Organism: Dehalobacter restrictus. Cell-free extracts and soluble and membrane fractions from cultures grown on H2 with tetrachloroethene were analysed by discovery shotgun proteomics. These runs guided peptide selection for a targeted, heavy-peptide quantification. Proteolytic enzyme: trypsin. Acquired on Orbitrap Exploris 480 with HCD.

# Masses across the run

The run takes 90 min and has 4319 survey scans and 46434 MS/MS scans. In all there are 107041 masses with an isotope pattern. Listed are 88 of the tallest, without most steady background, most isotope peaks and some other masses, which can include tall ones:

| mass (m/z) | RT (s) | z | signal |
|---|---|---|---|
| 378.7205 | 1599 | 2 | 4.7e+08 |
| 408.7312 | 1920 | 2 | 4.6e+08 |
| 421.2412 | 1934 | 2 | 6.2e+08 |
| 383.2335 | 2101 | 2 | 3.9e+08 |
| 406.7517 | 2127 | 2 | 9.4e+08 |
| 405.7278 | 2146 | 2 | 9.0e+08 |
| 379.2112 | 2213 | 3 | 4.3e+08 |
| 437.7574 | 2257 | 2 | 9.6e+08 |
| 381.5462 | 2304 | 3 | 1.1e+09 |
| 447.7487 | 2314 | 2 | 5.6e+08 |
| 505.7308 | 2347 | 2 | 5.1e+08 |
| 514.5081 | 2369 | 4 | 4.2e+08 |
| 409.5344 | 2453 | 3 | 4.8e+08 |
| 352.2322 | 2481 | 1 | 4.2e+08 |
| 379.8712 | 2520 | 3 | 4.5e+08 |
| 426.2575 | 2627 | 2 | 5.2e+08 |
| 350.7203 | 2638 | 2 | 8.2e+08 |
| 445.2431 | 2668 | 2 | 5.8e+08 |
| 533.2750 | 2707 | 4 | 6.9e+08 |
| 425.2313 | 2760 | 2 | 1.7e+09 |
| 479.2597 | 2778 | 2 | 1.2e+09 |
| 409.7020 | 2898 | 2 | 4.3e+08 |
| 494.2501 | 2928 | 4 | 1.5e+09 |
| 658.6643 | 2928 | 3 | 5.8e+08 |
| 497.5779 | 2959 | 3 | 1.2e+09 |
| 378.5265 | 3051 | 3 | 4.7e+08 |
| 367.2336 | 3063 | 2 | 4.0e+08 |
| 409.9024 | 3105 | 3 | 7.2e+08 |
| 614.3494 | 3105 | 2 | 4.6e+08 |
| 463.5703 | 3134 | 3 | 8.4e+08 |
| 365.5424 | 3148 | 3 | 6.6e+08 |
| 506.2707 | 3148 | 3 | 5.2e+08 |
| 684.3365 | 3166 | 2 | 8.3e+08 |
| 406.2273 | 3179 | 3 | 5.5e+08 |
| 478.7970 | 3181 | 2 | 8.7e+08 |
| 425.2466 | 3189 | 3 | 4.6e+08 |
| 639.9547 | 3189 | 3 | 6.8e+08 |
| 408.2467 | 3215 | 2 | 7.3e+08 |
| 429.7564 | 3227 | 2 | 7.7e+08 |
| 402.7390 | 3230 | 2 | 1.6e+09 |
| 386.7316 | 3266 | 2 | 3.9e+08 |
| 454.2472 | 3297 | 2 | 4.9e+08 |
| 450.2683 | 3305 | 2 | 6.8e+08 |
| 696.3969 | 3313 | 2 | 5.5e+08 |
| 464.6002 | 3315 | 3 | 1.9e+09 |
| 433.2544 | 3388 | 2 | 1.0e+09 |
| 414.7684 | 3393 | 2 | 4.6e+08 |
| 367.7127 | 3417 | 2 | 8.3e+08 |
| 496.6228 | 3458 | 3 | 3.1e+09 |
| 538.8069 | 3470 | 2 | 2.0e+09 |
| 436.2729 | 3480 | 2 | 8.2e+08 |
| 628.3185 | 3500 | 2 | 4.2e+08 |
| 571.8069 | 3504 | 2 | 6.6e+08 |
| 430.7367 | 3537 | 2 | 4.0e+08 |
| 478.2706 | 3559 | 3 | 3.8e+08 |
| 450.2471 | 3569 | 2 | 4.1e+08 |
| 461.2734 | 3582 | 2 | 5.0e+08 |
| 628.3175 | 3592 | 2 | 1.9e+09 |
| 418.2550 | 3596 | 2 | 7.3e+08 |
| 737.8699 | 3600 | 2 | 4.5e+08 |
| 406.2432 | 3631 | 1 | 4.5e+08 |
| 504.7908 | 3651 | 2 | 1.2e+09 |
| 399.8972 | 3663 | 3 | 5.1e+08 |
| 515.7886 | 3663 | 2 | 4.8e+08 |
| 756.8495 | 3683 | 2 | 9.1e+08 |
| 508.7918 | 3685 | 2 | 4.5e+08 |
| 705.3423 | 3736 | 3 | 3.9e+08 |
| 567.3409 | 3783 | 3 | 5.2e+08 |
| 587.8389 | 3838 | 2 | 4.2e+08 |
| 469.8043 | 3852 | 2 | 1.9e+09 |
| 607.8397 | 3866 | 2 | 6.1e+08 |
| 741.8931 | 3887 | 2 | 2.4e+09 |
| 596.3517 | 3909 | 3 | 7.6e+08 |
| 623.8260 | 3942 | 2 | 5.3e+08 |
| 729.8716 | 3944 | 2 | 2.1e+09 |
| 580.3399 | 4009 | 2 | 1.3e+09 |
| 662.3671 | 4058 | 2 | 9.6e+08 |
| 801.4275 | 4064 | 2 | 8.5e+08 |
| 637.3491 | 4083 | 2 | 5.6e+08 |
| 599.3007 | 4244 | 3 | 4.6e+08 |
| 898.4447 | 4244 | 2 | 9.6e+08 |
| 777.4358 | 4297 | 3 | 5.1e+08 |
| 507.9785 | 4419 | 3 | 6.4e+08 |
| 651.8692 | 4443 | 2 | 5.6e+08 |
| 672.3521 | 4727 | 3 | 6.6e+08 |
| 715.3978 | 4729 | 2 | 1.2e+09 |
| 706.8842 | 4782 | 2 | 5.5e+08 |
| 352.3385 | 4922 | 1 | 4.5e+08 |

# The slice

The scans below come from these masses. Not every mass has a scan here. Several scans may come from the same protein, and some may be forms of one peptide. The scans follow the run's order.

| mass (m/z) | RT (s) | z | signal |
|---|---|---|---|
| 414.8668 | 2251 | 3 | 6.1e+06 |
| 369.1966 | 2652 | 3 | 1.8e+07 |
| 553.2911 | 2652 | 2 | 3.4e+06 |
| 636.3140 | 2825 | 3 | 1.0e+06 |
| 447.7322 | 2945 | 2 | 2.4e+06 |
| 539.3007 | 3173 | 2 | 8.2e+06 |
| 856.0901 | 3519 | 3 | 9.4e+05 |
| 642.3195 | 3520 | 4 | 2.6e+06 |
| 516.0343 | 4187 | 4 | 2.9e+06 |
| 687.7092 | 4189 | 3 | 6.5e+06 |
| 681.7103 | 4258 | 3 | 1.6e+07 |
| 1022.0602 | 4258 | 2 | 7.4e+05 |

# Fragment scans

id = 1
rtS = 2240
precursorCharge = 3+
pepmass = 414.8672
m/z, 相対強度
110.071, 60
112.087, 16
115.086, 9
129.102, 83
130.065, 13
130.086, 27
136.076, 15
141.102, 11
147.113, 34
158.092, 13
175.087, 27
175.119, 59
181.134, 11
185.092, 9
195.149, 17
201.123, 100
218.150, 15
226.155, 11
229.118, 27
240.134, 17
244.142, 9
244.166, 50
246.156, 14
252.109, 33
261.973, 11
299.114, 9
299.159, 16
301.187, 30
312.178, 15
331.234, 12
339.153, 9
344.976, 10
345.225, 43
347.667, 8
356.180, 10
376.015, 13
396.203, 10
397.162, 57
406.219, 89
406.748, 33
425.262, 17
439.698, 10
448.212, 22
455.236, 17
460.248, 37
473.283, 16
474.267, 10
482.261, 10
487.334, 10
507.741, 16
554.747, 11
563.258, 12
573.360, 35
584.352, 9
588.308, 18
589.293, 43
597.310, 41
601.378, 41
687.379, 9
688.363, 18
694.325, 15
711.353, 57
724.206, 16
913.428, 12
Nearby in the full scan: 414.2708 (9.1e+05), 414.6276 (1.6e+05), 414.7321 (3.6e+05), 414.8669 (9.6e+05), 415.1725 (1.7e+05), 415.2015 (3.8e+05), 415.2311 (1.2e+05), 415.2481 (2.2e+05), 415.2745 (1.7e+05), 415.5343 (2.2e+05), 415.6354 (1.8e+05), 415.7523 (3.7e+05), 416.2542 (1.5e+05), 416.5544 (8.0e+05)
Shortlist: none found

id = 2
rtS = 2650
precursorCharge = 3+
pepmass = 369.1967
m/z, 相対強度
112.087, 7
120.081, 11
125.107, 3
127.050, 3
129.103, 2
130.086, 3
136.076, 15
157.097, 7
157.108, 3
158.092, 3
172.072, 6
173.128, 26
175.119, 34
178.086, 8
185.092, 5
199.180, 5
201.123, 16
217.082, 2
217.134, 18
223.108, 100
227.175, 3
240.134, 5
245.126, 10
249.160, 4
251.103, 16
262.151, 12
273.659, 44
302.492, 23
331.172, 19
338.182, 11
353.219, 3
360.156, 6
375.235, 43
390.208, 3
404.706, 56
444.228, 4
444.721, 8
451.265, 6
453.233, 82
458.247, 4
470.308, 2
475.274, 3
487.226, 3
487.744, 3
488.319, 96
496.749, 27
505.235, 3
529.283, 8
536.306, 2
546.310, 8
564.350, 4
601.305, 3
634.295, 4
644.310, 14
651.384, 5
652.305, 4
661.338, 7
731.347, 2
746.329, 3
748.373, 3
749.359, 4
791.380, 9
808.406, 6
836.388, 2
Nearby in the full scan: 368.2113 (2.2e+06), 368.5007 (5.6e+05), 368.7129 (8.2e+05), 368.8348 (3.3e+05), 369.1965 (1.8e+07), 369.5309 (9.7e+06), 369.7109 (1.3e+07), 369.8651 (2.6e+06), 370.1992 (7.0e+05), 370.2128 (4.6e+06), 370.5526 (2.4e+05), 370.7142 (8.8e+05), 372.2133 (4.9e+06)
Shortlist:
- ISPFDASGRR (confident)
Assigned peaks: y1 at 175.119 | y4 at 475.274 | y5 at 546.310 | y5 2+ at 273.659 | y6 at 661.338 | y6 2+ at 331.172 | y7 at 808.406 | y7 2+ at 404.706 | y8 2+ at 453.233 | y8 3+ at 302.492 | y9 2+ at 496.749 | b2 at 201.123 | y1-H2O at 157.108 | y1-NH3 at 158.092 | y4-NH3 at 458.247 | y5-NH3 at 529.283 | y6-NH3 at 644.310 | y7-NH3 at 791.380 | y8-H2O 2+ at 444.228 | y8-NH3 2+ at 444.721 | y9-H2O 2+ at 487.744 | a2 at 173.128 | SP-CO internal at 157.097 | SP internal at 185.092 | PFD internal at 360.156 | imm(R-NH3) at 112.087 | imm(F) at 120.081

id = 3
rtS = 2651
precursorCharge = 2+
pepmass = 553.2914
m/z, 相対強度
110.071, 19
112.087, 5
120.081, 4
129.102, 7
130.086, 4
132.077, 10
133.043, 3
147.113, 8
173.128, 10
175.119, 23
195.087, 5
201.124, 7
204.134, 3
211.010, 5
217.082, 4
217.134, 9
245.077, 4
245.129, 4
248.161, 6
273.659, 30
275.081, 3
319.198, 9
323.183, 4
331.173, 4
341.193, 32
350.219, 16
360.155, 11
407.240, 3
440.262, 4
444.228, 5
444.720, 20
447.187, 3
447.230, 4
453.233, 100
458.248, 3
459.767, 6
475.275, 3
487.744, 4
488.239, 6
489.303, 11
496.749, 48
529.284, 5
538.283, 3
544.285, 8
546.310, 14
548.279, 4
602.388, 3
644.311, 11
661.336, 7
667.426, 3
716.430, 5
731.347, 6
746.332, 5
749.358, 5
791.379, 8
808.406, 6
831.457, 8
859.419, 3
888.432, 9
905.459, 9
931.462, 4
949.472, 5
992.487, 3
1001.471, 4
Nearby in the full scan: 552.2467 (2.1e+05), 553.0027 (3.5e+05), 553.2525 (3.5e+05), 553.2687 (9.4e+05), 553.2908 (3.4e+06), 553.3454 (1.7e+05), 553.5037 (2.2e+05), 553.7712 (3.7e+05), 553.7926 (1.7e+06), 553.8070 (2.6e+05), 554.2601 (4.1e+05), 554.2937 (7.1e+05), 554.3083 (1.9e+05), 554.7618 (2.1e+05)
Same neutral mass as scan 2, at another charge and at about the same time. The peaks in common include that scan's y4, y5, y5 2+, y6, y6 2+, y7, y8 2+ and y9 2+.
Shortlist:
- ISPFDASGRR (confident)
Assigned peaks: y1 at 175.119 | y4 at 475.275 | y5 at 546.310 | y5 2+ at 273.659 | y6 at 661.336 | y6 2+ at 331.173 | y7 at 808.406 | y8 at 905.459 | y8 2+ at 453.233 | y9 at 992.487 | y9 2+ at 496.749 | b2 at 201.124 | b9 at 931.462 | y4-NH3 at 458.248 | y5-NH3 at 529.284 | y6-NH3 at 644.311 | y7-NH3 at 791.379 | y8-NH3 at 888.432 | y8-H2O 2+ at 444.228 | y8-NH3 2+ at 444.720 | y9-H2O 2+ at 487.744 | y9-NH3 2+ at 488.239 | a2 at 173.128 | precursor-H2O 2+ at 544.285 | PF-CO internal at 217.134 | PF internal at 245.129 | PFD internal at 360.155 | SPFD internal at 447.187 | imm(R-NH3) at 112.087 | imm(F) at 120.081
Probably mixed in: NC(cam)DNLGIATK, charge 2, m/z 553.27; its peaks: y1 at 147.113 | y2 at 248.161 | b2 at 275.081 | y3 at 319.198 | y5 at 489.303 | y6 at 602.388 | y7 at 716.430 | y8 at 831.457

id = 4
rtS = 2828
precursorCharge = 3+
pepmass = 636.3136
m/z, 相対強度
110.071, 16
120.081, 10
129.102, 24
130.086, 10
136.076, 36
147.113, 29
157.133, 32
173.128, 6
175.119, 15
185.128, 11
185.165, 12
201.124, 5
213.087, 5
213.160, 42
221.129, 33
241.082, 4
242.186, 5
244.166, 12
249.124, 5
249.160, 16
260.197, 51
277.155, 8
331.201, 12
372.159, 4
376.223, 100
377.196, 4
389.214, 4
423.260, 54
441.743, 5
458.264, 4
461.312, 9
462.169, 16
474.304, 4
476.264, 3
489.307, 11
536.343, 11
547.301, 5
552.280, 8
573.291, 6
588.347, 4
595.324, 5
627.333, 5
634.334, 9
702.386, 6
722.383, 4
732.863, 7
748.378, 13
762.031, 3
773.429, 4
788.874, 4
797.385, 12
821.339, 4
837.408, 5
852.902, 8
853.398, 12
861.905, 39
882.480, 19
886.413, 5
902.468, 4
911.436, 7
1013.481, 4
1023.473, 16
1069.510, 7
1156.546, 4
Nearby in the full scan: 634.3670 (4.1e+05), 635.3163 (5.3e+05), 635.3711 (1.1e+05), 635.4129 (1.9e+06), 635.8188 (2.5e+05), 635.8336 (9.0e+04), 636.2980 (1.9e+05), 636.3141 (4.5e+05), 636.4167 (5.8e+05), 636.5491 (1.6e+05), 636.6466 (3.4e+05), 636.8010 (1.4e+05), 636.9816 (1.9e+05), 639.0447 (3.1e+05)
Shortlist:
- ALEENRYEEANNSLVR (confident)
Assigned peaks: y1 at 175.119 | y4 at 474.304 | y5 at 588.347 | y6 at 702.386 | y7 at 773.429 | y8 at 902.468 | y12 2+ at 732.863 | y13 2+ at 797.385 | y14 2+ at 861.905 | b2 at 185.128 | y13-NH3 2+ at 788.874 | y14-H2O 2+ at 852.902 | y14-NH3 2+ at 853.398 | a2 at 157.133 | imm(Y) at 136.076

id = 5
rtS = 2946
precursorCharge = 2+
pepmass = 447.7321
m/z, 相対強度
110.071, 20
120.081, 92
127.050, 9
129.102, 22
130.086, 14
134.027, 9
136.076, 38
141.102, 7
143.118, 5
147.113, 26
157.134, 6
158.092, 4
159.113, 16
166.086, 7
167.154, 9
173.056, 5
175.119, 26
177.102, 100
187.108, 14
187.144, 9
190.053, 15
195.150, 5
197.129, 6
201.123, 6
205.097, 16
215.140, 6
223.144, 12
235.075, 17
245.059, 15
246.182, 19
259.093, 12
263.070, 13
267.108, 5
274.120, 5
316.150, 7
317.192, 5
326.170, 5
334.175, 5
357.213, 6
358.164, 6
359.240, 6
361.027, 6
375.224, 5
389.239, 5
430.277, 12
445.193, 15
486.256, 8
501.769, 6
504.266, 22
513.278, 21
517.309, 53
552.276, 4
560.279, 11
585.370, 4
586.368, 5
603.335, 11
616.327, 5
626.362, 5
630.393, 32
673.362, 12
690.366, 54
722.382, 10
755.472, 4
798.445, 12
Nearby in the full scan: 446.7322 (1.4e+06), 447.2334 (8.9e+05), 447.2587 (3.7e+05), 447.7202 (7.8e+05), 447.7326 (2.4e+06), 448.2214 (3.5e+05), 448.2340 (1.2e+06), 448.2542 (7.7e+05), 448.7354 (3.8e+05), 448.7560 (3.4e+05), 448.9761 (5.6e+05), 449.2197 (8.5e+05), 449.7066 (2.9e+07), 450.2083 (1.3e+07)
Shortlist: not identified

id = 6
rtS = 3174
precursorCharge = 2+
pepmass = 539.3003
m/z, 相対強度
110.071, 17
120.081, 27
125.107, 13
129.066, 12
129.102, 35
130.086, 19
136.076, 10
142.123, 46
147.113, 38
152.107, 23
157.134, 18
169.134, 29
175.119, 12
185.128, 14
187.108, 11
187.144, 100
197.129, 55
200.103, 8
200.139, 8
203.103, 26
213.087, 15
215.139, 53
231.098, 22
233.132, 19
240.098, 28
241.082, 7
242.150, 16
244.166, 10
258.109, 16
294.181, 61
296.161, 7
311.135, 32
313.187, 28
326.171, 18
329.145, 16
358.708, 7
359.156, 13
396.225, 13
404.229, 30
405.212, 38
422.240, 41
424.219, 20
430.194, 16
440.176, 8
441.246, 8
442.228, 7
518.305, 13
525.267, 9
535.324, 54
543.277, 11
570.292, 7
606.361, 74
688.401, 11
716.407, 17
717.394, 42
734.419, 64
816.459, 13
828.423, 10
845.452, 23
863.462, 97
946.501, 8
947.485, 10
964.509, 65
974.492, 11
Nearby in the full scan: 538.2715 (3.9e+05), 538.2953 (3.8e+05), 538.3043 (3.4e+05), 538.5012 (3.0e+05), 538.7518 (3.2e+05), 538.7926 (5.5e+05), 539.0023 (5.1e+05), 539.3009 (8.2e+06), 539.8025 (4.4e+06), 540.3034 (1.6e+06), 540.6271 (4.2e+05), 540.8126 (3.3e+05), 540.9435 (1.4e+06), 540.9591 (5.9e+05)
Shortlist:
- LTEQALQFK (confident)
Assigned peaks: y1 at 147.113 | y2 at 294.181 | y3 at 422.240 | y4 at 535.324 | y5 at 606.361 | y6 at 734.419 | y7 at 863.462 | y8 at 964.509 | b2 at 215.139 | b5 at 543.277 | y1-H2O at 129.102 | y1-NH3 at 130.086 | y3-H2O at 404.229 | y3-NH3 at 405.212 | y6-NH3 at 717.394 | y7-H2O at 845.452 | y8-H2O at 946.501 | y8-NH3 at 947.485 | b2-H2O at 197.129 | b3-H2O at 326.171 | b5-H2O at 525.267 | a2 at 187.144 | AL-CO internal at 157.134 | AL internal at 185.128 | QA internal at 200.103 | TE-CO internal at 203.103 | TE-H2O internal at 213.087 | TE internal at 231.098 | EQ-H2O internal at 240.098 | LQ internal at 242.150 | EQ internal at 258.109 | EQA-H2O internal at 311.135 | QAL internal at 313.187 | EQA internal at 329.145 | TEQ internal at 359.156 | TEQA internal at 430.194 | QALQ internal at 441.246 | EQAL internal at 442.228 | imm(F) at 120.081

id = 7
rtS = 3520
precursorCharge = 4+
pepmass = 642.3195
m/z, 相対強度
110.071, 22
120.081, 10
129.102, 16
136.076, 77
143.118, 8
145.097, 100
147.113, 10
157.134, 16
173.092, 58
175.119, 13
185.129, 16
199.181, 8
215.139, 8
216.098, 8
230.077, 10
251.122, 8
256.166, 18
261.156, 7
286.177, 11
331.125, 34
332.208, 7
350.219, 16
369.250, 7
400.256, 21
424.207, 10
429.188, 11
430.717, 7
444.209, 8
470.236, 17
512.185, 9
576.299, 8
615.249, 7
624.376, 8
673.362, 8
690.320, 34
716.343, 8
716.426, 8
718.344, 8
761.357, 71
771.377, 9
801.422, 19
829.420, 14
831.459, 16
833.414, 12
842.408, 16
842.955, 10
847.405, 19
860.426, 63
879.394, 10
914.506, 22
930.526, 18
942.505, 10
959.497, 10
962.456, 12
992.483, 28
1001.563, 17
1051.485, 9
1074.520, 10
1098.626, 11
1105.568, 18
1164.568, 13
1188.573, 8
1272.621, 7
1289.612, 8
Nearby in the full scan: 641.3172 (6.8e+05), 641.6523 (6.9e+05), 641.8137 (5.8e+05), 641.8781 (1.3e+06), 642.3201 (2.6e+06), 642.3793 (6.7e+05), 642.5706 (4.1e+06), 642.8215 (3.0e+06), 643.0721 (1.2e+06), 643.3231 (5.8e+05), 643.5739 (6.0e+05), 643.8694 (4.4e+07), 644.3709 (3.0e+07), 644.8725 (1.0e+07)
Shortlist:
- TAYGTSGHYLLITNDVVAGYHADK (confident)
Assigned peaks: y1 at 147.113 | y4 at 470.236 | y6 at 690.320 | y7 at 761.357 | y8 at 860.426 | y8 2+ at 430.717 | y9 at 959.497 | y10 at 1074.520 | y11 at 1188.573 | y12 at 1289.612 | b2 at 173.092 | b10 at 1051.485 | b11 at 1164.568 | y1-H2O at 129.102 | y8-H2O at 842.408 | a2 at 145.097 | IT internal at 215.139 | TN internal at 216.098 | ND internal at 230.077 | TND internal at 331.125 | AGYH internal at 429.188 | ITND internal at 444.209 | imm(H) at 110.071 | imm(Y) at 136.076

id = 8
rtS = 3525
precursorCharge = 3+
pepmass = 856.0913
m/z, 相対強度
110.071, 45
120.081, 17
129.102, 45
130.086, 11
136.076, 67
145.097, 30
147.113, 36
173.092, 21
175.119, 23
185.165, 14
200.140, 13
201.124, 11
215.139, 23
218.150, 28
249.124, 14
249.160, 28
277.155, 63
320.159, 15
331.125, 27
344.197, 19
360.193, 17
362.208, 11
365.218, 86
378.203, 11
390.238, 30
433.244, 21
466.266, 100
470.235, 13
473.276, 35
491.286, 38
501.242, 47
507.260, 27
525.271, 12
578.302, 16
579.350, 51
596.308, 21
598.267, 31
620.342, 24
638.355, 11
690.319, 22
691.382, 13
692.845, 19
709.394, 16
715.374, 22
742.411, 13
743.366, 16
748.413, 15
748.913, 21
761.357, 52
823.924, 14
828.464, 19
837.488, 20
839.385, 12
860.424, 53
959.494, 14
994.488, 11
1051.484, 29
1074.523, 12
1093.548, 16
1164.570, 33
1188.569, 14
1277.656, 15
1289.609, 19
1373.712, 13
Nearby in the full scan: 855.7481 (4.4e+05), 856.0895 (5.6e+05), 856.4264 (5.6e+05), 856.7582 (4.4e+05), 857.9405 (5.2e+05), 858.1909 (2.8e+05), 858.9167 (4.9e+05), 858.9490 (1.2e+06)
The same neutral mass as scan 7, in a different charge state and at about the same time. Shared peaks include that scan's y4, y6, y7, y8, y9, y10, y11 and y12.
Shortlist:
- TAYGTSGHYLLITNDVVAGYHADK (confident)
Assigned peaks: y1 at 147.113 | y4 at 470.235 | y6 at 690.319 | y7 at 761.357 | y8 at 860.424 | y9 at 959.494 | y10 at 1074.523 | y11 at 1188.569 | y12 at 1289.609 | b2 at 173.092 | b10 at 1051.484 | b11 at 1164.570 | b12 at 1277.656 | y1-H2O at 129.102 | y1-NH3 at 130.086 | y13-H2O 2+ at 692.845 | a2 at 145.097 | TND internal at 331.125 | YLL internal at 390.238 | imm(H) at 110.071 | imm(Y) at 136.076

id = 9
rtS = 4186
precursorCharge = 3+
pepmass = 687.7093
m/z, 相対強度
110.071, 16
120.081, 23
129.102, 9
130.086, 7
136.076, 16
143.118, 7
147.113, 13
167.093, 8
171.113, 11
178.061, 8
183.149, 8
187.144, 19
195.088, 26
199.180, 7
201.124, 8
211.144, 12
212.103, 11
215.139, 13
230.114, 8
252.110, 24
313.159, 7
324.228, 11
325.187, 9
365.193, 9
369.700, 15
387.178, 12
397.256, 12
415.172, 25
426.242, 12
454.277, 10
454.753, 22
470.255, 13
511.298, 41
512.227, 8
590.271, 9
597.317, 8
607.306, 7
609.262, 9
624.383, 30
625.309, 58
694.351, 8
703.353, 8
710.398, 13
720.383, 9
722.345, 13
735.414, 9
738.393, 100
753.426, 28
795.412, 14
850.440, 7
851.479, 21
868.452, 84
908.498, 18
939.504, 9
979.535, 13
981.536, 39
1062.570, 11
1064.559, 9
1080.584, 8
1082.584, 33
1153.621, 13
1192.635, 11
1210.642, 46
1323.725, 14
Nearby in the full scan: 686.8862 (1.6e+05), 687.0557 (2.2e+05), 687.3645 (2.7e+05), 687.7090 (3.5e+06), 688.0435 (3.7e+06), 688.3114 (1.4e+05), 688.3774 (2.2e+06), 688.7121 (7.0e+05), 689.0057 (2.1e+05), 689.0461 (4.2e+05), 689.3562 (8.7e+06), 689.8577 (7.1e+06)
Shortlist:
- GHGYPLLLGATLDELGGHLK (confident)
Assigned peaks: y1 at 147.113 | y3 at 397.256 | y4 at 454.277 | y5 at 511.298 | y6 at 624.383 | y7 at 753.426 | y8 at 868.452 | y9 at 981.536 | y10 at 1082.584 | y11 at 1153.621 | y12 at 1210.642 | y13 at 1323.725 | b2 at 195.088 | b3 at 252.110 | b4 at 415.172 | b5 at 512.227 | b6 at 625.309 | b6 2+ at 313.159 | b7 at 738.393 | b7 2+ at 369.700 | b8 at 851.479 | b8 2+ at 426.242 | b9 at 908.498 | b9 2+ at 454.753 | b10 at 979.535 | b11 at 1080.584 | y1-H2O at 129.102 | y1-NH3 at 130.086 | y7-H2O at 735.414 | y8-H2O at 850.440 | y12-H2O at 1192.635 | y12-NH3 2+ at 597.317 | y14-NH3 2+ at 710.398 | b7-H2O at 720.383 | b11-H2O at 1062.570 | a2 at 167.093 | a4 at 387.178 | LG-CO internal at 143.118 | LG internal at 171.113 | PL-CO internal at 183.149 | TL-CO internal at 187.144 | PL internal at 211.144 | GAT-H2O internal at 212.103 | TL internal at 215.139 | GAT internal at 230.114 | PLL internal at 324.228 | LGGH internal at 365.193 | imm(H) at 110.071 | imm(Y) at 136.076

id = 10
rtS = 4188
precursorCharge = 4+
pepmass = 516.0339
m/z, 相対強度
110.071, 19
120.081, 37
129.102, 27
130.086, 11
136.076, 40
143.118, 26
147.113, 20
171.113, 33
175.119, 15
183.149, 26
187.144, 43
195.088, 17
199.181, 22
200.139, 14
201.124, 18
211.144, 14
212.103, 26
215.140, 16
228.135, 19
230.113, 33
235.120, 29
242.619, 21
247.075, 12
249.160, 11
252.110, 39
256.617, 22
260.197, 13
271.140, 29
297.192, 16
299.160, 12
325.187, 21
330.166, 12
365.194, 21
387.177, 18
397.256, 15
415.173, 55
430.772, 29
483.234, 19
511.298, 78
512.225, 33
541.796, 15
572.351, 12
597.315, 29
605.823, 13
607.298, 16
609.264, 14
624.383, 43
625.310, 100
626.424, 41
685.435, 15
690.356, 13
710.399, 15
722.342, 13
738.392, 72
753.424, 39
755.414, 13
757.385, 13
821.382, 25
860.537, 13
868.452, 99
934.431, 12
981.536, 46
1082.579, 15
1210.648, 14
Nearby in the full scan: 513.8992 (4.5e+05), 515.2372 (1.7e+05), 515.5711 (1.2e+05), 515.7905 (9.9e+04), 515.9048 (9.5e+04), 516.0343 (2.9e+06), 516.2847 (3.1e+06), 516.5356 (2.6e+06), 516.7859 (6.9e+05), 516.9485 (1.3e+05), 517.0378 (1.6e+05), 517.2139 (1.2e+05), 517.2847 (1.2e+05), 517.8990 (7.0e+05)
The same neutral mass as scan 9, in a different charge state and at about the same time. Shared peaks include scan 9's y3, y5, y6, y7, y8, y9, y10 and y12.
Shortlist:
- GHGYPLLLGATLDELGGHLK (confident)
Assigned peaks: y1 at 147.113 | y2 at 260.197 | y3 at 397.256 | y5 at 511.298 | y6 at 624.383 | y7 at 753.424 | y8 at 868.452 | y9 at 981.536 | y10 at 1082.579 | y10 2+ at 541.796 | y12 at 1210.648 | y12 2+ at 605.823 | b2 at 195.088 | b3 at 252.110 | b4 at 415.173 | b5 at 512.225 | b5 2+ at 256.617 | b6 at 625.310 | b7 at 738.392 | y1-H2O at 129.102 | y1-NH3 at 130.086 | y12-NH3 2+ at 597.315 | y14-NH3 2+ at 710.399 | b6-H2O at 607.298 | a4 at 387.177 | LG-CO internal at 143.118 | LG internal at 171.113 | PL-CO internal at 183.149 | TL-CO internal at 187.144 | PL internal at 211.144 | GAT-H2O internal at 212.103 | TL internal at 215.140 | LGG internal at 228.135 | GAT internal at 230.113 | TLD internal at 330.166 | LGGH internal at 365.194 | imm(H) at 110.071 | imm(Y) at 136.076

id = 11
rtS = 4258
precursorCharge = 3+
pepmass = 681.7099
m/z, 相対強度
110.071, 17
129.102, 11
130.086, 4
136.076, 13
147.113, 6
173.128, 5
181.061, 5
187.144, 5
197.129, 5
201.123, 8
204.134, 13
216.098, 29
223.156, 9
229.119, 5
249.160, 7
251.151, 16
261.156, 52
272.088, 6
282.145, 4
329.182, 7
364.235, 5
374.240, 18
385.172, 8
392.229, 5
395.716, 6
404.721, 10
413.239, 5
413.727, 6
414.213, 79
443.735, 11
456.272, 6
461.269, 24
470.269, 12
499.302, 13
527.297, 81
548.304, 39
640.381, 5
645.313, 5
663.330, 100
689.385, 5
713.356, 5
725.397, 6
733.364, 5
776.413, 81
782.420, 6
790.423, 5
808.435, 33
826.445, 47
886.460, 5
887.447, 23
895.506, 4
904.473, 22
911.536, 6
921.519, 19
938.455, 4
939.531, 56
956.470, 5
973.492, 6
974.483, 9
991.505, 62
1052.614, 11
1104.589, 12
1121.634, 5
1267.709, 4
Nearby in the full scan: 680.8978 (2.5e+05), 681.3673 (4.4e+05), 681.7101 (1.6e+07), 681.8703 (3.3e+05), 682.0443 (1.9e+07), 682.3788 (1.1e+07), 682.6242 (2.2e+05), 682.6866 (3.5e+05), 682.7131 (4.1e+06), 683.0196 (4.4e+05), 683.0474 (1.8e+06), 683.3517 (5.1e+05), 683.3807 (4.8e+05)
Shortlist:
- YIHIPTTLLSQIDSSIGGK (confident)
Assigned peaks: y1 at 147.113 | y2 at 204.134 | y3 at 261.156 | y4 at 374.240 | y5 at 461.269 | y6 at 548.304 | y7 at 663.330 | y8 at 776.413 | y9 at 904.473 | y10 at 991.505 | y11 at 1104.589 | b3 at 414.213 | b4 at 527.297 | b6 at 725.397 | b7 at 826.445 | b7 2+ at 413.727 | b8 at 939.531 | b8 2+ at 470.269 | b9 at 1052.614 | b11 at 1267.709 | y1-H2O at 129.102 | y1-NH3 at 130.086 | y9-H2O at 886.460 | y9-NH3 at 887.447 | y9-H2O 2+ at 443.735 | y10-H2O at 973.492 | y10-NH3 at 974.483 | b7-H2O at 808.435 | b7-H2O 2+ at 404.721 | b8-H2O at 921.519 | b10-H2O at 1121.634 | a2 at 249.160 | a4 at 499.302 | a8 at 911.536 | LS-CO internal at 173.128 | LS internal at 201.123 | SQ internal at 216.098 | IH-CO internal at 223.156 | ID internal at 229.119 | IH internal at 251.151 | LSQ internal at 329.182 | IHI internal at 364.235 | IPTT internal at 413.239 | imm(H) at 110.071 | imm(Y) at 136.076

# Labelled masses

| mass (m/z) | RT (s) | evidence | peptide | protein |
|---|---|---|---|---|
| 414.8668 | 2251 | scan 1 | unknown | - |
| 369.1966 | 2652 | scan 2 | ISPFDASGRR | - |
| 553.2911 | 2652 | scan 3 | ISPFDASGRR | - |
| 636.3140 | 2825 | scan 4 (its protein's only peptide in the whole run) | ALEENRYEEANNSLVR | fliS (rests on one peptide) |
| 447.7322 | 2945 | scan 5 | unknown | - |
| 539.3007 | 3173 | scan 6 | LTEQALQFK | aroB |
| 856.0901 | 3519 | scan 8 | TAYGTSGHYLLITNDVVAGYHADK | aroB |
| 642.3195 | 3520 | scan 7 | TAYGTSGHYLLITNDVVAGYHADK | aroB |
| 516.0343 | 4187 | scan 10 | GHGYPLLLGATLDELGGHLK | aroB |
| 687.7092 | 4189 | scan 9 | GHGYPLLLGATLDELGGHLK | aroB |
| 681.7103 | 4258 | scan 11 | YIHIPTTLLSQIDSSIGGK | aroB |
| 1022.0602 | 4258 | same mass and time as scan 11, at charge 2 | YIHIPTTLLSQIDSSIGGK | aroB |

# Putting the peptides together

- Scans 6, 7, 8, 9, 10 and 11: 4 peptides of 3-dehydroquinate synthase (aroB, A0A857DHU2). These scans cover residues 10-53, 83-91 and 123-141 of its 359 residues.